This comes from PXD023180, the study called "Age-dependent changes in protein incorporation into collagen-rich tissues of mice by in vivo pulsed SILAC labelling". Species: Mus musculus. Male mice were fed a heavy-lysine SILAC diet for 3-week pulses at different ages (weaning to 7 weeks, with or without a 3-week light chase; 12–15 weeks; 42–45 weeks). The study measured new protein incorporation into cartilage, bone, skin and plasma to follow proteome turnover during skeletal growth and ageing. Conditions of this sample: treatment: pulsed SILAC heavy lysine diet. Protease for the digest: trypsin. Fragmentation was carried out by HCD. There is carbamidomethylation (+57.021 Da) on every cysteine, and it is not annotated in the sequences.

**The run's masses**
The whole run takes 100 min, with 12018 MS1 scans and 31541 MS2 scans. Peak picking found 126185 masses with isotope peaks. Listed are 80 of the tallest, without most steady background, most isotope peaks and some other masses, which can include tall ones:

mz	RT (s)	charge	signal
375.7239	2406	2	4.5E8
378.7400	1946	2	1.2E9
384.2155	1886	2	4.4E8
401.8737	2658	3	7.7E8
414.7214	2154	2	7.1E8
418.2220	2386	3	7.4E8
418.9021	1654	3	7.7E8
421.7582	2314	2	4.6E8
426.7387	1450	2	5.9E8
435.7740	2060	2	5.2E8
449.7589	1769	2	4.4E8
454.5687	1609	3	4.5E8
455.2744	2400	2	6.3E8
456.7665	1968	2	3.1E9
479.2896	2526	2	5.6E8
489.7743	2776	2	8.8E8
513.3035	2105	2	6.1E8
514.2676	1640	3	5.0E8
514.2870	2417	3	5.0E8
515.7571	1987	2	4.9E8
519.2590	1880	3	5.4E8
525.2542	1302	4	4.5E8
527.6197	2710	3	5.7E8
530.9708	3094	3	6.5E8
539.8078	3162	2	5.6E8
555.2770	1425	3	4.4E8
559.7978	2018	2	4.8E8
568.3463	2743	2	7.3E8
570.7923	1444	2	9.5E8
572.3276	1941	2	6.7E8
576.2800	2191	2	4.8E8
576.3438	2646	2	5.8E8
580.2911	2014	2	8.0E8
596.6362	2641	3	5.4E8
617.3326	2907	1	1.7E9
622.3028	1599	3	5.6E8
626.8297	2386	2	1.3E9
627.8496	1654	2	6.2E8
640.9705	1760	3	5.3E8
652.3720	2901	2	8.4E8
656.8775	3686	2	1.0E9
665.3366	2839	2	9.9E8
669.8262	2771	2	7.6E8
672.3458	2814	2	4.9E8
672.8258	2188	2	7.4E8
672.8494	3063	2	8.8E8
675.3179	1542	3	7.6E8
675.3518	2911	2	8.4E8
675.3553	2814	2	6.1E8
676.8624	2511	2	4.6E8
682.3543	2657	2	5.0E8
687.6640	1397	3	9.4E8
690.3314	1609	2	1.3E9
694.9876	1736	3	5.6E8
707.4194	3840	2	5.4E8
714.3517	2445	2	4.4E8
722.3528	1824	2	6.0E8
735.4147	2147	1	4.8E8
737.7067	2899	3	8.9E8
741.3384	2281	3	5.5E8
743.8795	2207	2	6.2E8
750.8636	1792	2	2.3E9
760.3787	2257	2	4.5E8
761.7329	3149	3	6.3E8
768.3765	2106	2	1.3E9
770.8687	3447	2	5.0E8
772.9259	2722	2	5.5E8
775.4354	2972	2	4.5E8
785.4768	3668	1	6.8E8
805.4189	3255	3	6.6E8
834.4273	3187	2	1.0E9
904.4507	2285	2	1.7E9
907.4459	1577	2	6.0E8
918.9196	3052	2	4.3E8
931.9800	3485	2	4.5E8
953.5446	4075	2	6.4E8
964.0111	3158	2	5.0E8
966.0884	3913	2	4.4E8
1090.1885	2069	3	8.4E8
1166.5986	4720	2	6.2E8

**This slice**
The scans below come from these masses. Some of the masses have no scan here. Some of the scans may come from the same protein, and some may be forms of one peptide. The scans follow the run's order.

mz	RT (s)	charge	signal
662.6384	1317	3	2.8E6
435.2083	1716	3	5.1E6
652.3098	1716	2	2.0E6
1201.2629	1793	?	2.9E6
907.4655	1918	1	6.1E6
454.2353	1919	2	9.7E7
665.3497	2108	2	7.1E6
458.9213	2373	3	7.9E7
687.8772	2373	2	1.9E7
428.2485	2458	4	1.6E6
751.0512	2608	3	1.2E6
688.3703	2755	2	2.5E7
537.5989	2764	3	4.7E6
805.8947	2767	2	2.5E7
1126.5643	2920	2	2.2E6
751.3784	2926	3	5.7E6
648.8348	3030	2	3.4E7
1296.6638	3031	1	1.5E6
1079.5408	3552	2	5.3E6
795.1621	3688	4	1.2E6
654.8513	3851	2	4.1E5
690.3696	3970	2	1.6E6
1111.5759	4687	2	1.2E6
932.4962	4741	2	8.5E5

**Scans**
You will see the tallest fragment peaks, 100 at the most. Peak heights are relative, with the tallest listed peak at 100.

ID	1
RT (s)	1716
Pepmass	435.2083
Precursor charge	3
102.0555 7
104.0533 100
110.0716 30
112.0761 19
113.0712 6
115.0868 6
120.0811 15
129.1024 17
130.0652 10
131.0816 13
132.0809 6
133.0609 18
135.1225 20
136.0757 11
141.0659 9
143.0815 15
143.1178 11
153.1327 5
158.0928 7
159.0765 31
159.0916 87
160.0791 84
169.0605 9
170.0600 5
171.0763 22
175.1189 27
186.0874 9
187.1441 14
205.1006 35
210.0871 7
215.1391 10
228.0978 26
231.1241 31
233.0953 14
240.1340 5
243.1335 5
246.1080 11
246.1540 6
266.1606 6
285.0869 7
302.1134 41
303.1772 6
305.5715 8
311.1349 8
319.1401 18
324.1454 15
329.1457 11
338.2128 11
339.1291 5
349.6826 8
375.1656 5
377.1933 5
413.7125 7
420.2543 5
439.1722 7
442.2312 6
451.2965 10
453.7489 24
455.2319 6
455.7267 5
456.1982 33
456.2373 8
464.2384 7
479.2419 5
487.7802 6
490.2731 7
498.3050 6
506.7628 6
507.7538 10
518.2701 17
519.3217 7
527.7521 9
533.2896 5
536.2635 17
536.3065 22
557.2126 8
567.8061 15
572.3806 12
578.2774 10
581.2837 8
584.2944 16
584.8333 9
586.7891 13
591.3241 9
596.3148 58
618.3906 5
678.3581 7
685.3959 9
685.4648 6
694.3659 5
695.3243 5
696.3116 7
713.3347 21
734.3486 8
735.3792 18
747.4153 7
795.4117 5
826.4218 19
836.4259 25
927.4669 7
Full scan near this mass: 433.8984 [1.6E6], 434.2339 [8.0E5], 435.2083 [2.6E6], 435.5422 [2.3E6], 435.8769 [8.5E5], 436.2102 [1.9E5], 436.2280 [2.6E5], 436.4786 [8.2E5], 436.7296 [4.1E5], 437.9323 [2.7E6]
Suggested sequence: MTGSTLEKHWN - 0.99
Protein: Collagen alpha-1(IX) chain (Col9a1, Q05722)
Marked peaks: 133.0609 = y1 +N; 319.1401 = y2 +W; 456.1982 = y3 +H; 584.2944 = y4 +K; 713.3347 = y5 +E; 826.4218 = y6 +L; 413.7125 = y6++; 927.4669 = y7 +T; 464.2384 = y7++; 507.7538 = y8++ +S; 536.2635 = y9++ +G; 586.7891 = y10++ +T; 233.0953 = b2 +MT; 302.1134 = y2-NH3; 439.1722 = y3-NH3; 695.3243 = y5-H2O; 696.3116 = y5-NH3; 455.2319 = y7-H2O++; 455.7267 = y7-NH3++; 527.7521 = y9-NH3++; 578.2774 = y10-NH3++; 205.1006 = a2; 228.0978 = int(TGS-H2O); 246.1080 = int(TGS); 581.2837 = int(EKHW); 102.0555 = immonium E; 104.0533 = immonium M; 110.0716 = immonium H; 159.0916 = immonium W

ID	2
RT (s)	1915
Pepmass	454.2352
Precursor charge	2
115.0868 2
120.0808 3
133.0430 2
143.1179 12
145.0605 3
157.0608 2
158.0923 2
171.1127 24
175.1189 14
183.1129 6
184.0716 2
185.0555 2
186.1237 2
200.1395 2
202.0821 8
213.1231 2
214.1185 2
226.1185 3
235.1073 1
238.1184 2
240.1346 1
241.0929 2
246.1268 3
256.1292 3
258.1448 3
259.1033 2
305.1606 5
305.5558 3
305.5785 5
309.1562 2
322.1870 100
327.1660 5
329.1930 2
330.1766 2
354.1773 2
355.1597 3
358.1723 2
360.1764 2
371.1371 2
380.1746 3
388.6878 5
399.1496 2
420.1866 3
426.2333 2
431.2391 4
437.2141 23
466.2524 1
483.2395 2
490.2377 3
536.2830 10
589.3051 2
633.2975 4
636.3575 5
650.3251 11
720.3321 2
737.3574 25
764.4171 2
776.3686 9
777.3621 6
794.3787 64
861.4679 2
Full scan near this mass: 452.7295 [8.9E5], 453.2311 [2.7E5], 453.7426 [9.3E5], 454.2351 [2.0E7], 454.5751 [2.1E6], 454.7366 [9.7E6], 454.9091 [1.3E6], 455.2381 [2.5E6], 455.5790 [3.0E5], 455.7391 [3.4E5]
Suggested sequence: LGSNVDFR - 0.99
Protein: Collagen alpha-1(IX) chain (Col9a1, Q05722)
Marked peaks: 175.1189 = y1 +R; 322.1870 = y2 +F; 437.2141 = y3 +D; 536.2830 = y4 +V; 650.3251 = y5 +N; 737.3574 = y6 +S; 794.3787 = y7 +G; 171.1127 = b2 +LG; 258.1448 = b3 +S; 158.0923 = y1-NH3; 305.1606 = y2-NH3; 420.1866 = y3-NH3; 633.2975 = y5-NH3; 720.3321 = y6-NH3; 360.1764 = y6-H2O++; 776.3686 = y7-H2O; 388.6878 = y7-H2O++; 240.1346 = b3-H2O; 354.1773 = b4-H2O; 355.1597 = b4-NH3; 143.1179 = a2; 145.0605 = int(GS); 184.0716 = int(SN-H2O); 186.1237 = int(NV-CO); 202.0821 = int(SN); 214.1185 = int(NV); 241.0929 = int(GSN-H2O); 259.1033 = int(GSN); 358.1723 = int(GSNV); 120.0808 = immonium F; 777.3621 = y7-H2O 13C

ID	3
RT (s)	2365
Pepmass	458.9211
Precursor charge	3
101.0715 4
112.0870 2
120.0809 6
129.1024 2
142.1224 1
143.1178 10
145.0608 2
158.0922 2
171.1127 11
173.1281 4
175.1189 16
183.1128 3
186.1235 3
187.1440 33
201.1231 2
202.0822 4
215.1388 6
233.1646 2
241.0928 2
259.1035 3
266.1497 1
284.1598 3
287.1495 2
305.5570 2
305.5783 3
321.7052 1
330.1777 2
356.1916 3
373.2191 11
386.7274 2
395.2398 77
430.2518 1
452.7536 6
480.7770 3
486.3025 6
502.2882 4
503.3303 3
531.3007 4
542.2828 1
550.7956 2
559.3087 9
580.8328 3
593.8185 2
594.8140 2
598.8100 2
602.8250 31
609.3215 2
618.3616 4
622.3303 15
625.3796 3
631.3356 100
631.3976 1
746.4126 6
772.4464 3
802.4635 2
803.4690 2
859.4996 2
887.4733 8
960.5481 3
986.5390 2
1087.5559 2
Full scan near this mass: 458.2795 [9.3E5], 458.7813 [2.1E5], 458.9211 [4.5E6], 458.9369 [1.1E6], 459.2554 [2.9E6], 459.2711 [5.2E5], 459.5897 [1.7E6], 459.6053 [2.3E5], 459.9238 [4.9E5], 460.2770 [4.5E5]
Suggested sequence: LGSNVDFRIPTR - 0.99
Protein: Collagen alpha-1(IX) chain (Col9a1, Q05722)
Marked peaks: 175.1189 = y1 +R; 373.2191 = y3 +PT; 486.3025 = y4 +I; 321.7052 = y5++ +R; 395.2398 = y6++ +F; 452.7536 = y7++ +D; 502.2882 = y8++ +V; 559.3087 = y9++ +N; 602.8250 = y10++ +S; 631.3356 = y11++ +G; 171.1127 = b2 +LG; 158.0922 = y1-NH3; 356.1916 = y3-NH3; 625.3796 = y5-NH3; 772.4464 = y6-NH3; 386.7274 = y6-NH3++; 887.4733 = y7-NH3; 986.5390 = y8-NH3; 550.7956 = y9-NH3++; 593.8185 = y10-H2O++; 622.3303 = y11-H2O++; 143.1178 = a2; 145.0608 = int(GS); 202.0822 = int(SN); 241.0928 = int(GSN-H2O); 259.1035 = int(GSN); 112.0870 = immonium R-NH3; 120.0809 = immonium F

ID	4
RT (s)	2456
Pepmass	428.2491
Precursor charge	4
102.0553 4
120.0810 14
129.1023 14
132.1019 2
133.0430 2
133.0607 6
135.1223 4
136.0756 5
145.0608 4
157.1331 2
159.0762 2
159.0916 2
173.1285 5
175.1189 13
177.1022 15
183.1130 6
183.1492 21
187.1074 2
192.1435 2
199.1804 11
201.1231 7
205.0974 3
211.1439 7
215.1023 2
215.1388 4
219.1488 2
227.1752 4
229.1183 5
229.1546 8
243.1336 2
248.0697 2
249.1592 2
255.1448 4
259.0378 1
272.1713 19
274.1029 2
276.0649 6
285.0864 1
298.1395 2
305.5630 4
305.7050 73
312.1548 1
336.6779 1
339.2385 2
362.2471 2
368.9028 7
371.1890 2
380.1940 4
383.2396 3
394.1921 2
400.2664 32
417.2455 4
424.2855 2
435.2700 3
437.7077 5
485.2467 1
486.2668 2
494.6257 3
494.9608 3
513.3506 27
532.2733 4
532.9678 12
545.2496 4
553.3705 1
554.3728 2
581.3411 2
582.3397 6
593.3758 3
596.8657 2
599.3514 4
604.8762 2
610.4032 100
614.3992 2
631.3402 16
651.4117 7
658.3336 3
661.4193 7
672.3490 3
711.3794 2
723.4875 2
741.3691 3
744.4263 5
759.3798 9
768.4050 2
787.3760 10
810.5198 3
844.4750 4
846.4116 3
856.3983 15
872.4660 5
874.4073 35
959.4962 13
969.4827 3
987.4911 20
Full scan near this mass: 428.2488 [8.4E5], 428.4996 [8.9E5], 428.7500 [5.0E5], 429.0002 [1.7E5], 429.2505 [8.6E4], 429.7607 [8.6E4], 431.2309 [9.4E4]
Suggested sequence: IDCIRIESLPIKPR - 0.99
Protein: Collagen alpha-1(IX) chain (Col9a1, Q05722)
Marked peaks: 175.1189 = y1 +R; 272.1713 = y2 +P; 400.2664 = y3 +K; 513.3506 = y4 +I; 610.4032 = y5 +P; 305.7050 = y5++; 723.4875 = y6 +L; 362.2471 = y6++; 810.5198 = y7 +S; 604.8762 = y10++ +RIE; 661.4193 = y11++ +I; 494.6257 = y12+++ +C; 532.9678 = y13+++ +D; 229.1183 = b2 +ID; 658.3336 = b5 +CIR; 987.4911 = b8 +IES; 255.1448 = y2-NH3; 383.2396 = y3-NH3; 593.3758 = y5-NH3; 969.4827 = b8-H2O; 485.2467 = b8-H2O++; 201.1231 = a2; 959.4962 = a8; 183.1492 = int(LP-CO); 211.1439 = int(LP); 215.1388 = int(IE-CO); 243.1336 = int(IE); 248.0697 = int(DC-CO); 276.0649 = int(DC); 339.2385 = int(PIK); 486.2668 = int(RIES); 545.2496 = int(DCIR); 102.0553 = immonium E; 133.0430 = immonium C(cam); 494.9608 = y12+++ 13C

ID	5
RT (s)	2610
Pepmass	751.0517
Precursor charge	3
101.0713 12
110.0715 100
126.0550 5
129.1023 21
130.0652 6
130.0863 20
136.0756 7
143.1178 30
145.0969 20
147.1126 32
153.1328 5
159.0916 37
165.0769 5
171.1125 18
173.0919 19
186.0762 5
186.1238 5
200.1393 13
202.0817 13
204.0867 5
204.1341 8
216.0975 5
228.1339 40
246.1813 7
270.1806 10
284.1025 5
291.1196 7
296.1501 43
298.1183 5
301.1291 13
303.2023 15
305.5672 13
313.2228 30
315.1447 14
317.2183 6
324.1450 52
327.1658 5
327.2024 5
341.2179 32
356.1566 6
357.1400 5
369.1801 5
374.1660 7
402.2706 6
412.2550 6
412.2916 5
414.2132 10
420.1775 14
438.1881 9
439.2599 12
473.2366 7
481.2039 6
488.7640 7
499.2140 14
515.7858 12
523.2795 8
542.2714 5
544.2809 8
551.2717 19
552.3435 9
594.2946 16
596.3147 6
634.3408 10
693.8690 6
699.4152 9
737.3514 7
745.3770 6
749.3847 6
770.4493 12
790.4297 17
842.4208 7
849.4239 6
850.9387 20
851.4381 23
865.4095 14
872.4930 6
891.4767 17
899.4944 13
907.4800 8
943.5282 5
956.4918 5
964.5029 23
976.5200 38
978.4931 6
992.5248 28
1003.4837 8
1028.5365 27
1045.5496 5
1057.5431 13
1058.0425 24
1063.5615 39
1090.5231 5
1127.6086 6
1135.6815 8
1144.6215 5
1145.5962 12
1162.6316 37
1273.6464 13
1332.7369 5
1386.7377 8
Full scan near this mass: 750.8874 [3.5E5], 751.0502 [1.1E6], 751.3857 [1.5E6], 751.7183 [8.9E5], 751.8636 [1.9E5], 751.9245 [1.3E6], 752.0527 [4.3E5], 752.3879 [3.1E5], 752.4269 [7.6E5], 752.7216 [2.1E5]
Suggested sequence: HWNIWQIQDSAGREQVGVK - 0.99
Protein: Collagen alpha-1(IX) chain (Col9a1, Q05722)
Marked peaks: 147.1126 = y1 +K; 246.1813 = y2 +V; 303.2023 = y3 +G; 402.2706 = y4 +V; 872.4930 = y8; 943.5282 = y9 +A; 515.7858 = y10++ +S; 1145.5962 = y11 +D; 1273.6464 = y12 +Q; 1386.7377 = y13 +I; 693.8690 = y13++; 850.9387 = y15++ +WQ; 907.4800 = y16++ +I; 964.5029 = y17++ +N; 1057.5431 = y18++ +W; 324.1450 = b2 +HW; 438.1881 = b3 +N; 551.2717 = b4 +I; 737.3514 = b5 +W; 369.1801 = b5++; 865.4095 = b6 +Q; 978.4931 = b7 +I; 1003.4837 = b17++; 129.1023 = y1-H2O; 130.0863 = y1-NH3; 749.3847 = y14-NH3++; 842.4208 = y15-NH3++; 420.1775 = b3-H2O; 296.1501 = a2; 523.2795 = a4; 745.3770 = precursor-NH3+++; 216.0975 = int(SAG); 414.2132 = int(WNI); 542.2714 = int(NIWQ); 101.0713 = immonium Q; 110.0715 = immonium H; 159.0916 = immonium W; 851.4381 = y15++ 13C; 1058.0425 = y18++ 13C
Likely co-fragmented peptide: AVGIVATTGVSTEIGK, charge 2, m/z 751.92; its peaks: 171.1125 = b2; 204.1341 = y2; 228.1339 = b3; 317.2183 = y3; 341.2179 = b4; 634.3408 = y6; 770.4493 = b9; 790.4297 = y8; 891.4767 = y9; 992.5248 = y10; 1063.5615 = y11; 1162.6316 = y12; 1332.7369 = y14

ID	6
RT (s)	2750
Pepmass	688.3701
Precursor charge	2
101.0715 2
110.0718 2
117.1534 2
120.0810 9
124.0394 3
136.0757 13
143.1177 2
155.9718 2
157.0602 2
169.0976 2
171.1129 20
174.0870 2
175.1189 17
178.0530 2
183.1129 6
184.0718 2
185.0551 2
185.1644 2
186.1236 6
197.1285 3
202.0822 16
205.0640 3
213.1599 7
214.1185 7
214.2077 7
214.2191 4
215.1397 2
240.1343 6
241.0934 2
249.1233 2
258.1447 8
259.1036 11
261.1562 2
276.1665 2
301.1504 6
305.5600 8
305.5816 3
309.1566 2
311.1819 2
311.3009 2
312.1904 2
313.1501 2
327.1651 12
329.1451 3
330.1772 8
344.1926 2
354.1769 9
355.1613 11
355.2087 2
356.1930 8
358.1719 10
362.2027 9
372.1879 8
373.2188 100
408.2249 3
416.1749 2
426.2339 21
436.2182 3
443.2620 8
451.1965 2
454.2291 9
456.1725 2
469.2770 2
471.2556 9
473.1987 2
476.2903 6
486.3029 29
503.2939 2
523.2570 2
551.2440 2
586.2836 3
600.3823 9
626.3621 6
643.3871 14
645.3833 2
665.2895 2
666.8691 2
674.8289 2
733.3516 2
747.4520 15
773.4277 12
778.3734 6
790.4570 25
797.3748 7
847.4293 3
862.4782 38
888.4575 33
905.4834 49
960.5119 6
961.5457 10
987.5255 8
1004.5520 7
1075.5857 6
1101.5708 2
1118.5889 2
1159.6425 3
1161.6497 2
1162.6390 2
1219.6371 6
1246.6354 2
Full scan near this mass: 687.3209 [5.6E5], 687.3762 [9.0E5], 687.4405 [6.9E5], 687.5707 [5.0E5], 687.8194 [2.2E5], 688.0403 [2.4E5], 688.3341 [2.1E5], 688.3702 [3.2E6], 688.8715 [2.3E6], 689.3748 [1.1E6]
Relative to scan 3, this peptide measures about 0.98 Da heavier. Recurring here: scan 3's b2, y1, y3 and y4.
Suggested sequence: LGSNVDFR[Deamidated]IPTR - 0.90
Protein: Collagen alpha-1(IX) chain (Col9a1, Q05722)
Marked peaks: 175.1189 = y1 +R; 276.1665 = y2 +T; 373.2188 = y3 +P; 486.3029 = y4 +I; 643.3871 = y5 +R[Deamidated]; 790.4570 = y6 +F; 905.4834 = y7 +D; 1004.5520 = y8 +V; 1118.5889 = y9 +N; 171.1129 = b2 +LG; 258.1447 = b3 +S; 372.1879 = b4 +N; 471.2556 = b5 +V; 586.2836 = b6 +D; 733.3516 = b7 +F; 355.2087 = y3-H2O; 356.1930 = y3-NH3; 469.2770 = y4-NH3; 626.3621 = y5-NH3; 773.4277 = y6-NH3; 888.4575 = y7-NH3; 987.5255 = y8-NH3; 1101.5708 = y9-NH3; 240.1343 = b3-H2O; 354.1769 = b4-H2O; 355.1613 = b4-NH3; 454.2291 = b5-NH3; 143.1177 = a2; 344.1926 = a4; 443.2620 = a5; 174.0870 = int(SN-CO); 184.0718 = int(SN-H2O); 186.1236 = int(NV-CO); 202.0822 = int(SN); 214.1185 = int(NV); 241.0934 = int(GSN-H2O); 259.1036 = int(GSN); 301.1504 = int(SNV); 312.1904 = int(IPT); 329.1451 = int(NVD); 358.1719 = int(GSNV); 416.1749 = int(SNVD); 120.0810 = immonium F

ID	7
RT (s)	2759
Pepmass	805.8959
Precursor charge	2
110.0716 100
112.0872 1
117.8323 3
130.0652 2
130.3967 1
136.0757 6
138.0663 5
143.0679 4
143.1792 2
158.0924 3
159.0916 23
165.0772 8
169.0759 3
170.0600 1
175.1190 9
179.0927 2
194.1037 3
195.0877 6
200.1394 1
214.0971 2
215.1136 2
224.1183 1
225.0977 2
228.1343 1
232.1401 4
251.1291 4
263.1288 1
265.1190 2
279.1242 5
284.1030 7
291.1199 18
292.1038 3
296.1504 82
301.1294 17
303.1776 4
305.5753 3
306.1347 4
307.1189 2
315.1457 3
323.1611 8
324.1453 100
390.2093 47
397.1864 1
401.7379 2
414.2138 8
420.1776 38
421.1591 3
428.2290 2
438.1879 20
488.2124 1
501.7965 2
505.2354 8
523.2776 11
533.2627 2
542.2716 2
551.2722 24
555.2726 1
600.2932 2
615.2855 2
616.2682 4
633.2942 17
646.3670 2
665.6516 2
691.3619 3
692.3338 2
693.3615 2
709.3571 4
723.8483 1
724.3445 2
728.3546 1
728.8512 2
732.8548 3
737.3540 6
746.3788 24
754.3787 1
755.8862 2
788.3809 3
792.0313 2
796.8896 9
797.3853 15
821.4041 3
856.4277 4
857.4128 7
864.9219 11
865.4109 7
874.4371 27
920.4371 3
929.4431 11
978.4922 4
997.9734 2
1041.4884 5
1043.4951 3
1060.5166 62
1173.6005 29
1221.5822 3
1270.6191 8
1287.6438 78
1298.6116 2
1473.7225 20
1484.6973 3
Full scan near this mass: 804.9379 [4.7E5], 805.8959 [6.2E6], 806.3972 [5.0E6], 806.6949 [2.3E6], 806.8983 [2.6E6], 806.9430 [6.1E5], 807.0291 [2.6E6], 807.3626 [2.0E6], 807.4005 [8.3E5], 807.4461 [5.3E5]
Against scan 5, this peptide measures about 640.36 Da lighter. The peaks in common include that scan's b2, b3, b4, b5, b6 and b7. Shifted by that mass: scan 5's y8 to 232.1401 (y2 here), y9 to 303.1776 (y3 here), y11 to 505.2354 (y5 here), y12 to 633.2942 (y6 here), y13 to 746.3788 (y7 here).
Suggested sequence: HWNIWQIQDSAGR - 0.99
Protein: Collagen alpha-1(IX) chain (Col9a1, Q05722)
Marked peaks: 175.1190 = y1 +R; 232.1401 = y2 +G; 303.1776 = y3 +A; 390.2093 = y4 +S; 505.2354 = y5 +D; 633.2942 = y6 +Q; 746.3788 = y7 +I; 874.4371 = y8 +Q; 1060.5166 = y9 +W; 1173.6005 = y10 +I; 1287.6438 = y11 +N; 1473.7225 = y12 +W; 324.1453 = b2 +HW; 438.1879 = b3 +N; 551.2722 = b4 +I; 737.3540 = b5 +W; 865.4109 = b6 +Q; 978.4922 = b7 +I; 1221.5822 = b9 +QD; 158.0924 = y1-NH3; 215.1136 = y2-NH3; 488.2124 = y5-NH3; 615.2855 = y6-H2O; 616.2682 = y6-NH3; 856.4277 = y8-H2O; 857.4128 = y8-NH3; 1043.4951 = y9-NH3; 1270.6191 = y11-NH3; 728.8512 = y12-NH3++; 306.1347 = b2-H2O; 420.1776 = b3-H2O; 421.1591 = b3-NH3; 533.2627 = b4-H2O; 296.1504 = a2; 523.2776 = a4; 709.3571 = a5; 796.8896 = precursor-H2O++; 797.3853 = precursor-NH3++; 200.1394 = int(NI-CO); 228.1343 = int(NI); 301.1294 = int(WN); 315.1457 = int(WQ); 414.2138 = int(WNI); 428.2290 = int(IWQ); 542.2716 = int(NIWQ); 600.2932 = int(WNIW); 110.0716 = immonium H; 112.0872 = immonium R-NH3; 159.0916 = immonium W

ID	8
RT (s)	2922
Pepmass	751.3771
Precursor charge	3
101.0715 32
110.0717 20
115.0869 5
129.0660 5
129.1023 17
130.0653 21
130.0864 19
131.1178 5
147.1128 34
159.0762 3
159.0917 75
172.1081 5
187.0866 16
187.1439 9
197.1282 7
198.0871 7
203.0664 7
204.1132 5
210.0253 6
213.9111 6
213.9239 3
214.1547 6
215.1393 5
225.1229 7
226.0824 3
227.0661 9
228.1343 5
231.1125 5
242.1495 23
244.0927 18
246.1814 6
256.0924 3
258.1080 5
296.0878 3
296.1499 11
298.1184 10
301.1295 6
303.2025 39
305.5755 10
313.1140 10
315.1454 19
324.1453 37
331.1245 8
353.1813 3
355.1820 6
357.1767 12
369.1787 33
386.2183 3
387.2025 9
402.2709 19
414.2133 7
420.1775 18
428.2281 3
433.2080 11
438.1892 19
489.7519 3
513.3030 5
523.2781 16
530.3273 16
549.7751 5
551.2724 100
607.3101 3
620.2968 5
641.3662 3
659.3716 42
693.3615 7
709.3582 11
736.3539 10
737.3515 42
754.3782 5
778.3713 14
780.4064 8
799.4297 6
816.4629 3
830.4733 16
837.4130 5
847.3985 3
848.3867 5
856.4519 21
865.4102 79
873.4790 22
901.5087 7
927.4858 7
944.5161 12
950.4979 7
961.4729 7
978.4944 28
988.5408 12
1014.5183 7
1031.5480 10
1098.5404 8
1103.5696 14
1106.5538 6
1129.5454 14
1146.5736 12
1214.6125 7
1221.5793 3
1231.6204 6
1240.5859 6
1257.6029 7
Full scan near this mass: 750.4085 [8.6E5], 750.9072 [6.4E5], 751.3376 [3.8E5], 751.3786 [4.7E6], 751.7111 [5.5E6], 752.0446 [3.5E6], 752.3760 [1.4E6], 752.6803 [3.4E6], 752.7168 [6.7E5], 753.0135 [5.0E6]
Relative to scan 5, the neutral mass is about 0.98 Da heavier. The peaks in common include scan 5's b5, b5++, b6, b7, y1, y2, y3 and y4. Moved by the same mass: scan 5's y8 to 873.4790, y9 to 944.5161, y11 to 1146.5736.
Suggested sequence: HWNIWQIQDSAGR[Deamidated]EQVGVK - 0.90
Protein: Collagen alpha-1(IX) chain (Col9a1, Q05722)
Marked peaks: 147.1128 = y1 +K; 246.1814 = y2 +V; 303.2025 = y3 +G; 402.2709 = y4 +V; 530.3273 = y5 +Q; 659.3716 = y6 +E; 816.4629 = y7 +R[Deamidated]; 873.4790 = y8 +G; 944.5161 = y9 +A; 1031.5480 = y10 +S; 1146.5736 = y11 +D; 324.1453 = b2 +HW; 438.1892 = b3 +N; 551.2724 = b4 +I; 737.3515 = b5 +W; 369.1787 = b5++; 865.4102 = b6 +Q; 433.2080 = b6++; 978.4944 = b7 +I; 489.7519 = b7++; 1106.5538 = b8 +Q; 1221.5793 = b9 +D; 129.1023 = y1-H2O; 130.0864 = y1-NH3; 513.3030 = y5-NH3; 641.3662 = y6-H2O; 799.4297 = y7-NH3; 856.4519 = y8-NH3; 927.4858 = y9-NH3; 1014.5183 = y10-NH3; 1129.5454 = y11-NH3; 1257.6029 = y12-NH3; 420.1775 = b3-H2O; 847.3985 = b6-H2O; 848.3867 = b6-NH3; 961.4729 = b7-NH3; 296.1499 = a2; 523.2781 = a4; 709.3582 = a5; 837.4130 = a6; 950.4979 = a7; 129.0660 = int(AG); 159.0762 = int(SA); 203.0664 = int(DS); 214.1547 = int(QI-CO); 228.1343 = int(NI); 242.1495 = int(QI); 244.0927 = int(QD); 258.1080 = int(EQ); 301.1295 = int(WN); 313.1140 = int(QDS-H2O); 315.1454 = int(WQ); 331.1245 = int(QDS); 357.1767 = int(IQD); 414.2133 = int(WNI); 428.2281 = int(IWQ); 101.0715 = immonium Q; 110.0717 = immonium H; 159.0917 = immonium W

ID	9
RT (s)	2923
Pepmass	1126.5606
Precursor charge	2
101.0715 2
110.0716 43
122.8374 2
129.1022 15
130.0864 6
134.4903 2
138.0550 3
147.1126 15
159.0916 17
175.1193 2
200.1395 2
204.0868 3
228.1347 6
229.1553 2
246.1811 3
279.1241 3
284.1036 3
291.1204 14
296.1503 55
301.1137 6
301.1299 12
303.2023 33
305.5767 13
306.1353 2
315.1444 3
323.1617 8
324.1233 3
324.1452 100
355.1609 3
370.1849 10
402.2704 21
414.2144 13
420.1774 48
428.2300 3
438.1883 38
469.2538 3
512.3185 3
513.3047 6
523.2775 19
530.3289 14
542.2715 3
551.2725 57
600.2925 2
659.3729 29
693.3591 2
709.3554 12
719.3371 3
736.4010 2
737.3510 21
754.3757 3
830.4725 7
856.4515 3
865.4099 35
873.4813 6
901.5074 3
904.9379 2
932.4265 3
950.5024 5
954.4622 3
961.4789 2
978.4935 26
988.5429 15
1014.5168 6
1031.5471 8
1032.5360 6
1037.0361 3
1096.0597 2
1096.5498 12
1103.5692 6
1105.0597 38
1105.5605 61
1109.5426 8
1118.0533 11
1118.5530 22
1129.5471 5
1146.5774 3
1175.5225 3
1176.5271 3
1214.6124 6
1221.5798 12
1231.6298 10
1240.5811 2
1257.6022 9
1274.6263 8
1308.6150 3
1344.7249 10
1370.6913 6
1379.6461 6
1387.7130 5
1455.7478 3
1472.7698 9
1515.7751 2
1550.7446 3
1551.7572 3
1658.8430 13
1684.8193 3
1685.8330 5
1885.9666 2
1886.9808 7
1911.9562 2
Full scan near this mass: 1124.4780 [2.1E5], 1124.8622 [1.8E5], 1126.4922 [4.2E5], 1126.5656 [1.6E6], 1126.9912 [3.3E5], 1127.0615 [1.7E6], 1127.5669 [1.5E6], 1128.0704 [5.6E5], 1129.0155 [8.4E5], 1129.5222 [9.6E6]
Same neutral mass as scan 8, in a different charge state and at about the same time. Shared peaks include scan 8's y2, y3, y4, y5, y6, y8, y10 and y11.
Suggested sequence: HWNIWQIQDSAGR[Deamidated]EQVGVK - 0.90
Protein: Collagen alpha-1(IX) chain (Col9a1, Q05722)
Marked peaks: 147.1126 = y1 +K; 246.1811 = y2 +V; 303.2023 = y3 +G; 402.2704 = y4 +V; 530.3289 = y5 +Q; 659.3729 = y6 +E; 873.4813 = y8 +GR[Deamidated]; 1031.5471 = y10 +SA; 1146.5774 = y11 +D; 1274.6263 = y12 +Q; 1387.7130 = y13 +I; 1515.7751 = y14 +Q; 324.1452 = b2 +HW; 438.1883 = b3 +N; 551.2725 = b4 +I; 737.3510 = b5 +W; 865.4099 = b6 +Q; 978.4935 = b7 +I; 1221.5798 = b9 +QD; 1308.6150 = b10 +S; 1379.6461 = b11 +A; 129.1022 = y1-H2O; 130.0864 = y1-NH3; 229.1553 = y2-NH3; 513.3047 = y5-NH3; 856.4515 = y8-NH3; 1014.5168 = y10-NH3; 1129.5471 = y11-NH3; 1257.6022 = y12-NH3; 1370.6913 = y13-NH3; 1684.8193 = y15-NH3; 1911.9562 = y17-NH3; 306.1353 = b2-H2O; 420.1774 = b3-H2O; 719.3371 = b5-H2O; 296.1503 = a2; 523.2775 = a4; 709.3554 = a5; 950.5024 = a7; 1118.0533 = precursor-NH3++; 200.1395 = int(NI-CO); 228.1347 = int(NI); 301.1299 = int(WN); 315.1444 = int(WQ); 414.2144 = int(WNI); 428.2300 = int(IWQ); 542.2715 = int(NIWQ); 600.2925 = int(WNIW); 101.0715 = immonium Q; 110.0716 = immonium H; 159.0916 = immonium W; 1032.5360 = y10 13C; 1118.5530 = precursor-NH3++ 13C

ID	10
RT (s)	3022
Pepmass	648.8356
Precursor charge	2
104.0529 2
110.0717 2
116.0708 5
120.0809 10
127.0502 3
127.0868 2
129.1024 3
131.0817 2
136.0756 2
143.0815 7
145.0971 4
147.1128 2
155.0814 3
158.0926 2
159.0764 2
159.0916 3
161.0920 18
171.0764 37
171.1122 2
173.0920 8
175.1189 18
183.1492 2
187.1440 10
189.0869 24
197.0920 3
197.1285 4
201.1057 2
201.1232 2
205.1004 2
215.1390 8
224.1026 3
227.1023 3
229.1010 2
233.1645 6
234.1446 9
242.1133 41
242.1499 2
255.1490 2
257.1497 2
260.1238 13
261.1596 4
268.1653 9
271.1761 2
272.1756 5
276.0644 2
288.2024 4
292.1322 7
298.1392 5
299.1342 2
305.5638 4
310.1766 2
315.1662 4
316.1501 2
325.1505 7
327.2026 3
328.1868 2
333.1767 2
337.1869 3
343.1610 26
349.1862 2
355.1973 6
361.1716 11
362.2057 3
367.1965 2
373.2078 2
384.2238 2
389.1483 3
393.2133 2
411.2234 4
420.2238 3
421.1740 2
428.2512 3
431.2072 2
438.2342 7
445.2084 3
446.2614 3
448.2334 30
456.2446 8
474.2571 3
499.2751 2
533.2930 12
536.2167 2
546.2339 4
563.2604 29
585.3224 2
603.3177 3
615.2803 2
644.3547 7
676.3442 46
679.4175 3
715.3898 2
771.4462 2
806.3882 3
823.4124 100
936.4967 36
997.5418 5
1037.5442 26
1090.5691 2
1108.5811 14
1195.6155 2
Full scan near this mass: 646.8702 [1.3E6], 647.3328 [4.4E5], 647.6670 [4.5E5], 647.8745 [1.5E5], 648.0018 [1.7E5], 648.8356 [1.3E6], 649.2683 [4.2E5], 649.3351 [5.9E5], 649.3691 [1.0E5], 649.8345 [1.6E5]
Suggested sequence: TSATLFIDCIR - 0.99
Protein: Collagen alpha-1(IX) chain (Col9a1, Q05722)
Marked peaks: 175.1189 = y1 +R; 288.2024 = y2 +I; 448.2334 = y3 +C; 563.2604 = y4 +D; 676.3442 = y5 +I; 823.4124 = y6 +F; 936.4967 = y7 +L; 1037.5442 = y8 +T; 1108.5811 = y9 +A; 1195.6155 = y10 +S; 189.0869 = b2 +TS; 260.1238 = b3 +A; 361.1716 = b4 +T; 474.2571 = b5 +L; 158.0926 = y1-NH3; 271.1761 = y2-NH3; 431.2072 = y3-NH3; 546.2339 = y4-NH3; 806.3882 = y6-NH3; 1090.5691 = y9-H2O; 171.0764 = b2-H2O; 242.1133 = b3-H2O; 343.1610 = b4-H2O; 456.2446 = b5-H2O; 603.3177 = b6-H2O; 161.0920 = a2; 333.1767 = a4; 446.2614 = a5; 131.0817 = int(SA-CO); 145.0971 = int(AT-CO); 155.0814 = int(AT-H2O); 159.0764 = int(SA); 173.0920 = int(AT); 187.1440 = int(TL-CO); 197.1285 = int(TL-H2O); 215.1390 = int(TL); 233.1645 = int(LF-CO); 261.1596 = int(LF); 276.0644 = int(DC); 362.2057 = int(TLF); 373.2078 = int(SATL); 389.1483 = int(IDC); 536.2167 = int(FIDC); 120.0809 = immonium F

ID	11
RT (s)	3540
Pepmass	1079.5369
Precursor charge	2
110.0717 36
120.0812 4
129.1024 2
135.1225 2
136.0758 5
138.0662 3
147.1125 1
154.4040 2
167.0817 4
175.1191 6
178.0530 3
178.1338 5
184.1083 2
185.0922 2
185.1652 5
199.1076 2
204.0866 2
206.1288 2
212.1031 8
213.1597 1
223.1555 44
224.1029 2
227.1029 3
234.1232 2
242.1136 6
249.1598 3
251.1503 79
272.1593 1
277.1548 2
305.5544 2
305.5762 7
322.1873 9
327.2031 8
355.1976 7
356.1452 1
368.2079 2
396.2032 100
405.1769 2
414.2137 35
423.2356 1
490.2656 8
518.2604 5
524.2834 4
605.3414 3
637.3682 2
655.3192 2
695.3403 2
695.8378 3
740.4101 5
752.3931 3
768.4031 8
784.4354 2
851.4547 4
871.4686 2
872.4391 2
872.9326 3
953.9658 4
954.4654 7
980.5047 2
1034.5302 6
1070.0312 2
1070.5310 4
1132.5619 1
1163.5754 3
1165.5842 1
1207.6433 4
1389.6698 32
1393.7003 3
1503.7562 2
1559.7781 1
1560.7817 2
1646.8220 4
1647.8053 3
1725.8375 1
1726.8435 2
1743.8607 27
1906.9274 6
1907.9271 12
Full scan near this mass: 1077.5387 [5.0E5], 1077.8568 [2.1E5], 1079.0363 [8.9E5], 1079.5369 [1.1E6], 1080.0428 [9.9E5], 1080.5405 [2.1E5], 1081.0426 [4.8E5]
Suggested sequence: HLYPSGLPEEYSFLTTFR picked at isotope +1 - 0.99
Protein: Collagen alpha-1(IX) chain (Col9a1, Q05722)
Marked peaks: 175.1191 = y1 +R; 322.1873 = y2 +F; 423.2356 = y3 +T; 524.2834 = y4 +T; 637.3682 = y5 +L; 784.4354 = y6 +F; 871.4686 = y7 +S; 1034.5302 = y8 +Y; 1163.5754 = y9 +E; 1389.6698 = y11 +PE; 695.3403 = y11++; 1559.7781 = y13 +GL; 1646.8220 = y14 +S; 1743.8607 = y15 +P; 872.4391 = y15++; 1906.9274 = y16 +Y; 953.9658 = y16++; 251.1503 = b2 +HL; 414.2137 = b3 +Y; 655.3192 = b6 +PSG; 768.4031 = b7 +L; 1725.8375 = y15-H2O; 1726.8435 = y15-NH3; 396.2032 = b3-H2O; 223.1555 = a2; 740.4101 = a7; 1070.0312 = precursor-H2O++; 1070.5310 = precursor-NH3++; 167.0817 = int(PS-H2O); 185.0922 = int(PS); 199.1076 = int(PE-CO); 224.1029 = int(PSG-H2O); 227.1029 = int(PE); 242.1136 = int(PSG); 249.1598 = int(LY-CO); 277.1548 = int(LY); 355.1976 = int(PSGL); 356.1452 = int(PEE); 405.1769 = int(YPSG); 110.0717 = immonium H; 120.0812 = immonium F; 136.0758 = immonium Y; 695.8378 = y11++ 13C; 872.9326 = y15++ 13C; 954.4654 = y16++ 13C; 1560.7817 = y13 13C; 1647.8053 = y14 13C; 1907.9271 = y16 13C

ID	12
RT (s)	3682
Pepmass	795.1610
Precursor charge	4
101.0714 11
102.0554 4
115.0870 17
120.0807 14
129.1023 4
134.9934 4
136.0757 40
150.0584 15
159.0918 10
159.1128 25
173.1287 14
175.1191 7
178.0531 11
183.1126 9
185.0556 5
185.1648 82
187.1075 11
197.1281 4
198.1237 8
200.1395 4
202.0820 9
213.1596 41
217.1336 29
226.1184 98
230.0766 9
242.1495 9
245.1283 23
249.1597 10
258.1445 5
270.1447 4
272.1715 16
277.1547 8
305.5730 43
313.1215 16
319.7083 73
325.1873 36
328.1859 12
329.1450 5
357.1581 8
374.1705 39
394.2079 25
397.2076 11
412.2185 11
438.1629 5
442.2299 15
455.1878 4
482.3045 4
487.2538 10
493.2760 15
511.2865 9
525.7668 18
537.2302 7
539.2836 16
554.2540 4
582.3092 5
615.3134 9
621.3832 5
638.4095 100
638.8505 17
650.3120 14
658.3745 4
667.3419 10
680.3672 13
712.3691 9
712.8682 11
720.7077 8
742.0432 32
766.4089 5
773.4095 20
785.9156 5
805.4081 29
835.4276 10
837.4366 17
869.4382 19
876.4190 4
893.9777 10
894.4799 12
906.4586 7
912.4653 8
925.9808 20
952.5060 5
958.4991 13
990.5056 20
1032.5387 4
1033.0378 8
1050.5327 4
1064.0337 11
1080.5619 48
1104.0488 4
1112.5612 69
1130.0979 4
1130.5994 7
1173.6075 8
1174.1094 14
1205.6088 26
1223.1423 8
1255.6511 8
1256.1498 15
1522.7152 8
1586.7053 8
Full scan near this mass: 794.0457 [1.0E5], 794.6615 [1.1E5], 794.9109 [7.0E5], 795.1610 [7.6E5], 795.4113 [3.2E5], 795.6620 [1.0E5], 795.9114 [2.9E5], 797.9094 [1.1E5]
Suggested sequence: LVDNPQVSVPFELQWM[Oxidation]LIHCDPLRPR picked at isotope +2 - 0.98
Protein: Collagen alpha-1(IX) chain (Col9a1, Q05722)
Marked peaks: 175.1191 = y1 +R; 272.1715 = y2 +P; 638.4095 = y5 +PLR; 319.7083 = y5++; 1050.5327 = y8 +HCD; 525.7668 = y8++; 582.3092 = y9++ +I; 638.8505 = y10++ +L; 712.3691 = y11++ +M[Oxidation]; 805.4081 = y12++ +W; 869.4382 = y13++ +Q; 925.9808 = y14++ +L; 990.5056 = y15++ +E; 1064.0337 = y16++ +F; 1112.5612 = y17++ +P; 742.0432 = y17+++; 1205.6088 = y19++ +SV; 712.8682 = y23++++; 213.1596 = b2 +LV; 328.1859 = b3 +D; 442.2299 = b4 +N; 539.2836 = b5 +P; 667.3419 = b6 +Q; 766.4089 = b7 +V; 952.5060 = b9 +SV; 621.3832 = y5-NH3; 680.3672 = y11-CH4SO++; 773.4095 = y12-CH4SO++; 837.4366 = y13-CH4SO++; 893.9777 = y14-CH4SO++; 958.4991 = y15-CH4SO++; 1080.5619 = y17-CH4SO++; 1104.0488 = y17-NH3++; 1173.6075 = y19-CH4SO++; 650.3120 = b6-NH3; 835.4276 = b8-H2O; 1032.5387 = b10-NH3; 185.1648 = a2; 511.2865 = a5; 159.1128 = int(VS-CO); 187.1075 = int(VS); 197.1281 = int(VP); 198.1237 = int(PQ-CO); 202.0820 = int(DN-CO); 217.1336 = int(PF-CO); 226.1184 = int(PQ); 230.0766 = int(DN); 242.1495 = int(LQ); 245.1283 = int(PF); 325.1873 = int(PQV); 329.1450 = int(VDN); 374.1705 = int(PFE); 412.2185 = int(PQVS); 455.1878 = int(DNPQ); 487.2538 = int(PFEL); 615.3134 = int(PFELQ); 101.0714 = immonium Q; 102.0554 = immonium E; 120.0807 = immonium F; 159.0918 = immonium W; 894.4799 = y14-CH4SO++ 13C; 1174.1094 = y19-CH4SO++ 13C

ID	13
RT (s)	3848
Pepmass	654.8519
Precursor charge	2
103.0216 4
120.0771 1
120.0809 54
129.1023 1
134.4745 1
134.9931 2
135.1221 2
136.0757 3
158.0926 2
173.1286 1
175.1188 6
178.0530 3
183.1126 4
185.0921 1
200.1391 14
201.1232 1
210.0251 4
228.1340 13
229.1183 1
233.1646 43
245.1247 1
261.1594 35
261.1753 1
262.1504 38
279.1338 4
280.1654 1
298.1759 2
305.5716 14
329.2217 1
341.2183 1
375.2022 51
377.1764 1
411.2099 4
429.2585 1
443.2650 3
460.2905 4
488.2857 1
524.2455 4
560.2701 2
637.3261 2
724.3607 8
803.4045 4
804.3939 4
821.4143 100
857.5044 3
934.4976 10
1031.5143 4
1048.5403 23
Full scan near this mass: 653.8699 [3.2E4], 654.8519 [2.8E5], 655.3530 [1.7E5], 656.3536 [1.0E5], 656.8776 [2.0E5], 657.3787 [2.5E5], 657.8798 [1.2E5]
Suggested sequence: FLNLPSLFDSR - 0.99
Protein: Collagen alpha-1(IX) chain (Col9a1, Q05722)
Marked peaks: 175.1188 = y1 +R; 262.1504 = y2 +S; 377.1764 = y3 +D; 524.2455 = y4 +F; 637.3261 = y5 +L; 724.3607 = y6 +S; 821.4143 = y7 +P; 411.2099 = y7++; 934.4976 = y8 +L; 1048.5403 = y9 +N; 261.1594 = b2 +FL; 375.2022 = b3 +N; 488.2857 = b4 +L; 158.0926 = y1-NH3; 245.1247 = y2-NH3; 803.4045 = y7-H2O; 804.3939 = y7-NH3; 1031.5143 = y9-NH3; 233.1646 = a2; 460.2905 = a4; 173.1286 = int(SL-CO); 183.1126 = int(SL-H2O); 185.0921 = int(PS); 200.1391 = int(LN-CO); 201.1232 = int(SL); 228.1340 = int(LN); 280.1654 = int(LPS-H2O); 298.1759 = int(LPS); 341.2183 = int(LNL); 560.2701 = int(PSLFD); 120.0809 = immonium F

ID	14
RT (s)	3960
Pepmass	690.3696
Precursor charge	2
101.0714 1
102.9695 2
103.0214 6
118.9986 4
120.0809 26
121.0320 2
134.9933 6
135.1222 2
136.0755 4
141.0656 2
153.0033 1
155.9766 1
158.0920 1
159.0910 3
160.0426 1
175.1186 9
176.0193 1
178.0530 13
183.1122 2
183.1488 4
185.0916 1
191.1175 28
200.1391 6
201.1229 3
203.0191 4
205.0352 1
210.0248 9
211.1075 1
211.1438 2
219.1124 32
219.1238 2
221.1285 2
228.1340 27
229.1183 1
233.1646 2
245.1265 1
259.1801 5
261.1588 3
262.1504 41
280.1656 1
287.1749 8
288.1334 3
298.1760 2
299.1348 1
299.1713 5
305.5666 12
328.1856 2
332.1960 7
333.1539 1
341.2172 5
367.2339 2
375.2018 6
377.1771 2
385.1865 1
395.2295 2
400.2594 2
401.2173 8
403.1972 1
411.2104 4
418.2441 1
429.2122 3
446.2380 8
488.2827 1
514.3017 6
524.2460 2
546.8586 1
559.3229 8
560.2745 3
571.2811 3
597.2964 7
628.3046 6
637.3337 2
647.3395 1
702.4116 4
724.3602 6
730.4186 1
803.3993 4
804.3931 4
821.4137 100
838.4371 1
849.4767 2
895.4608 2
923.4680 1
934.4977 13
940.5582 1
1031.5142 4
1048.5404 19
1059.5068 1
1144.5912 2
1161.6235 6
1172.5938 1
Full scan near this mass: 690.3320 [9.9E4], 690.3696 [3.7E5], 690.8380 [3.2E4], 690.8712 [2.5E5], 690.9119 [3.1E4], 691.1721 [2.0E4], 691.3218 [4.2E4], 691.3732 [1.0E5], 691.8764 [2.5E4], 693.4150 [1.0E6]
Relative to scan 13, this peptide measures about 71.04 Da heavier. The peaks in common include scan 13's y3, y4, y5, y6, y7, y7++, y8 and y9. Moved by the same mass: scan 13's b2 to 332.1960 (b3 here), b3 to 446.2380 (b4 here), b4 to 559.3229 (b5 here).
Suggested sequence: AFLNLPSLFDSR - 0.99
Protein: Collagen alpha-1(IX) chain (Col9a1, Q05722)
Marked peaks: 175.1186 = y1 +R; 262.1504 = y2 +S; 377.1771 = y3 +D; 524.2460 = y4 +F; 637.3337 = y5 +L; 724.3602 = y6 +S; 821.4137 = y7 +P; 411.2104 = y7++; 934.4977 = y8 +L; 1048.5404 = y9 +N; 1161.6235 = y10 +L; 219.1124 = b2 +AF; 332.1960 = b3 +L; 446.2380 = b4 +N; 559.3229 = b5 +L; 158.0920 = y1-NH3; 245.1265 = y2-NH3; 803.3993 = y7-H2O; 804.3931 = y7-NH3; 1031.5142 = y9-NH3; 1144.5912 = y10-NH3; 429.2122 = b4-NH3; 191.1175 = a2; 418.2441 = a4; 183.1122 = int(SL-H2O); 183.1488 = int(LP-CO); 185.0916 = int(PS); 200.1391 = int(LN-CO); 201.1229 = int(SL); 211.1438 = int(LP); 228.1340 = int(LN); 233.1646 = int(FL-CO); 261.1588 = int(FL); 280.1656 = int(LPS-H2O); 298.1760 = int(LPS); 341.2172 = int(LNL); 375.2018 = int(FLN); 488.2827 = int(FLNL); 560.2745 = int(PSLFD); 120.0809 = immonium F

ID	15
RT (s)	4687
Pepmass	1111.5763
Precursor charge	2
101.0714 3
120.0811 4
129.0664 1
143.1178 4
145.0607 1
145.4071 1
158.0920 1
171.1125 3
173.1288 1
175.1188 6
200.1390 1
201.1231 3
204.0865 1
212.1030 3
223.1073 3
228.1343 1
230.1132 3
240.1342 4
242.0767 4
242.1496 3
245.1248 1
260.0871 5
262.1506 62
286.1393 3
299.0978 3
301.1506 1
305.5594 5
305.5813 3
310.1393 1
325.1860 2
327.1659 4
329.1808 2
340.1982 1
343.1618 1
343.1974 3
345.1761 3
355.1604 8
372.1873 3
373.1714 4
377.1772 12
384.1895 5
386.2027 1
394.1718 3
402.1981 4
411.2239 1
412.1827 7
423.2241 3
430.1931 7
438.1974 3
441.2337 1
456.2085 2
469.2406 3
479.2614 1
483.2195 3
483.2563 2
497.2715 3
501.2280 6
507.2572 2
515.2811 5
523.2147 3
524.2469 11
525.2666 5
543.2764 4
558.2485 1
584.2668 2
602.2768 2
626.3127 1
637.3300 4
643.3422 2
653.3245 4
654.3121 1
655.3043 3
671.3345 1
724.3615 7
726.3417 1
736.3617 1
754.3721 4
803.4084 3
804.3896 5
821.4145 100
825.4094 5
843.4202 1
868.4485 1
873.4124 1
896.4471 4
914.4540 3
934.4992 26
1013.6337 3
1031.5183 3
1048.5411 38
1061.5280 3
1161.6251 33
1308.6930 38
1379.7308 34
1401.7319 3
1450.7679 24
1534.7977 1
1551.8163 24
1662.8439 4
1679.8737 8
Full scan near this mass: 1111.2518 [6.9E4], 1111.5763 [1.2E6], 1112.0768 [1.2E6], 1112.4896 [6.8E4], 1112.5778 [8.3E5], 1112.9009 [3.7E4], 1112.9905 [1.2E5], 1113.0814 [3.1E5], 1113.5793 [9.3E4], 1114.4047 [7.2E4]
Against scan 14, the neutral mass is about 842.41 Da heavier. Shared peaks include scan 14's y3, y4, y5, y6, y7, y8, y9 and y10. Moved by the same mass: that scan's b2 to 1061.5280 (b11 here), b5 to 1401.7319 (b14 here).
Suggested sequence: GLDGSLQTAAFLNLPSLFDSR - 0.99
Protein: Collagen alpha-1(IX) chain (Col9a1, Q05722)
Marked peaks: 175.1188 = y1 +R; 262.1506 = y2 +S; 377.1772 = y3 +D; 524.2469 = y4 +F; 637.3300 = y5 +L; 724.3615 = y6 +S; 821.4145 = y7 +P; 934.4992 = y8 +L; 1048.5411 = y9 +N; 1161.6251 = y10 +L; 1308.6930 = y11 +F; 1379.7308 = y12 +A; 1450.7679 = y13 +A; 1551.8163 = y14 +T; 1679.8737 = y15 +Q; 171.1125 = b2 +GL; 286.1393 = b3 +D; 343.1618 = b4 +G; 430.1931 = b5 +S; 543.2764 = b6 +L; 671.3345 = b7 +Q; 843.4202 = b9 +TA; 914.4540 = b10 +A; 1061.5280 = b11 +F; 1401.7319 = b14 +LNL; 158.0920 = y1-NH3; 245.1248 = y2-NH3; 803.4084 = y7-H2O; 804.3896 = y7-NH3; 1031.5183 = y9-NH3; 1534.7977 = y14-NH3; 1662.8439 = y15-NH3; 412.1827 = b5-H2O; 525.2666 = b6-H2O; 653.3245 = b7-H2O; 654.3121 = b7-NH3; 754.3721 = b8-H2O; 825.4094 = b9-H2O; 896.4471 = b10-H2O; 143.1178 = a2; 402.1981 = a5; 515.2811 = a6; 643.3422 = a7; 145.0607 = int(GS); 173.1288 = int(SL-CO); 200.1390 = int(LN-CO); 201.1231 = int(SL); 212.1030 = int(QT-H2O); 228.1343 = int(LN); 230.1132 = int(QT); 242.0767 = int(DGS-H2O); 242.1496 = int(LQ); 260.0871 = int(DGS); 301.1506 = int(QTA); 325.1860 = int(NLP); 329.1808 = int(SLQ); 343.1974 = int(LQT); 372.1873 = int(QTAA); 373.1714 = int(LDGS); 386.2027 = int(GSLQ); 101.0714 = immonium Q; 120.0811 = immonium F

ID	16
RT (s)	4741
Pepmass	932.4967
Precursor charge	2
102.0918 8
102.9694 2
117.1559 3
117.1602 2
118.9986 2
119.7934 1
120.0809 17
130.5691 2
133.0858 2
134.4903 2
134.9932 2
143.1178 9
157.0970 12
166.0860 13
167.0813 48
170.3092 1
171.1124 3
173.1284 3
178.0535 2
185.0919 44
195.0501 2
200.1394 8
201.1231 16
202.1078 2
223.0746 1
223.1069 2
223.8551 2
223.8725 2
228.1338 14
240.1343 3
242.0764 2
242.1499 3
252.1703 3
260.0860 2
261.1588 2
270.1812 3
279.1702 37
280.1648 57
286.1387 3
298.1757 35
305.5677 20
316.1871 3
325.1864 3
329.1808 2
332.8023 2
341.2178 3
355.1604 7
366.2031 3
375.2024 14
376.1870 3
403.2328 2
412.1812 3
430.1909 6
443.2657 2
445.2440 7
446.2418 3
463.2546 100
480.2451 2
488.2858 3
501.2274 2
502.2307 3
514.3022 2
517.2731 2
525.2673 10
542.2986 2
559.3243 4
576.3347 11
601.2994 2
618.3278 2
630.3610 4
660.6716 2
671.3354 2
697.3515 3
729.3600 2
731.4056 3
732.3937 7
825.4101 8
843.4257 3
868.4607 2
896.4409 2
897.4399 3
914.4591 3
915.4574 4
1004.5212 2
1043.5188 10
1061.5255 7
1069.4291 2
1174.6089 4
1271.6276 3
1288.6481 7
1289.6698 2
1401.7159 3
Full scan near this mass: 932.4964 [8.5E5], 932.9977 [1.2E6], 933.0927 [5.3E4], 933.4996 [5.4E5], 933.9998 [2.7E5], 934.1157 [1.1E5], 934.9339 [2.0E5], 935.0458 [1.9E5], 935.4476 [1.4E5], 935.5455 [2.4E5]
Relative to scan 15, the neutral mass is about 358.16 Da lighter. Recurring here: that scan's b2, b3, b5, b7, b9, b10, b11 and b14. Moved by the same mass: that scan's y4 to 166.0860 (y1 here), y5 to 279.1702 (y2 here), y6 to 366.2031 (y3 here), y7 to 463.2546 (y4 here), y8 to 576.3347 (y5 here).
Suggested sequence: GLDGSLQTAAFLNLPSLF - 0.99
Protein: Collagen alpha-1(IX) chain (Col9a1, Q05722)
Marked peaks: 166.0860 = y1 +F; 279.1702 = y2 +L; 366.2031 = y3 +S; 463.2546 = y4 +P; 576.3347 = y5 +L; 171.1124 = b2 +GL; 286.1387 = b3 +D; 430.1909 = b5 +GS; 671.3354 = b7 +LQ; 843.4257 = b9 +TA; 914.4591 = b10 +A; 1061.5255 = b11 +F; 1174.6089 = b12 +L; 1288.6481 = b13 +N; 1401.7159 = b14 +L; 261.1588 = y2-H2O; 445.2440 = y4-H2O; 412.1812 = b5-H2O; 525.2673 = b6-H2O; 825.4101 = b9-H2O; 896.4409 = b10-H2O; 897.4399 = b10-NH3; 1043.5188 = b11-H2O; 1271.6276 = b13-NH3; 143.1178 = a2; 157.0970 = int(PS-CO); 167.0813 = int(PS-H2O); 173.1284 = int(SL-CO); 185.0919 = int(PS); 200.1394 = int(LN-CO); 201.1231 = int(SL); 228.1338 = int(LN); 242.0764 = int(DGS-H2O); 242.1499 = int(LQ); 260.0860 = int(DGS); 280.1648 = int(LPS-H2O); 298.1757 = int(LPS); 325.1864 = int(NLP); 329.1808 = int(SLQ); 341.2178 = int(LNL); 375.2024 = int(FLN); 403.2328 = int(AAFL); 446.2418 = int(AFLN); 488.2858 = int(FLNL); 120.0809 = immonium F; 1289.6698 = b13 13C

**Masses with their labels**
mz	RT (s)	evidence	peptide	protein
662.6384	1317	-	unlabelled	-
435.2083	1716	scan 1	MTGSTLEKHWN	Col9a1
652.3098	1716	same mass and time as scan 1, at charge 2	MTGSTLEKHWN	Col9a1
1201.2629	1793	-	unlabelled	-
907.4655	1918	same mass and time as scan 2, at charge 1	LGSNVDFR	Col9a1
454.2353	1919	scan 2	LGSNVDFR	Col9a1
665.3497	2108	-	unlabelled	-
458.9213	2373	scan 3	LGSNVDFRIPTR	Col9a1
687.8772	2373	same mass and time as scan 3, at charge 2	LGSNVDFRIPTR	Col9a1
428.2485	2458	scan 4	IDCIRIESLPIKPR	Col9a1
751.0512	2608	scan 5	HWNIWQIQDSAGREQVGVK	Col9a1
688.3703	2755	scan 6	LGSNVDFR[Deamidated]IPTR	Col9a1
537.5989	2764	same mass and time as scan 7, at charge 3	HWNIWQIQDSAGR	Col9a1
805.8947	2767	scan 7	HWNIWQIQDSAGR	Col9a1
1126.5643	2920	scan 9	HWNIWQIQDSAGR[Deamidated]EQVGVK	Col9a1
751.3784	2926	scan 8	HWNIWQIQDSAGR[Deamidated]EQVGVK	Col9a1
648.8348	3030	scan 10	TSATLFIDCIR	Col9a1
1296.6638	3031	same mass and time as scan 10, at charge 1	TSATLFIDCIR	Col9a1
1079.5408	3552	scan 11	HLYPSGLPEEYSFLTTFR picked at isotope +1	Col9a1
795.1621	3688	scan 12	LVDNPQVSVPFELQWM[Oxidation]LIHCDPLRPR picked at isotope +2	Col9a1
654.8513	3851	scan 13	FLNLPSLFDSR	Col9a1
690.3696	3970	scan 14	AFLNLPSLFDSR	Col9a1
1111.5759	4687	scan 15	GLDGSLQTAAFLNLPSLFDSR	Col9a1
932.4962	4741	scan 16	GLDGSLQTAAFLNLPSLF	Col9a1

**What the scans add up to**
- Scans 1, 2, 3, 4, 5, 6, 7, 8, 9, 10, 11, 12, 13, 14, 15 and 16: 13 peptides of Collagen alpha-1(IX) chain (Col9a1, Q05722). These scans cover residues 89-145, 159-179, 190-209 and 223-248 of its 921 residues.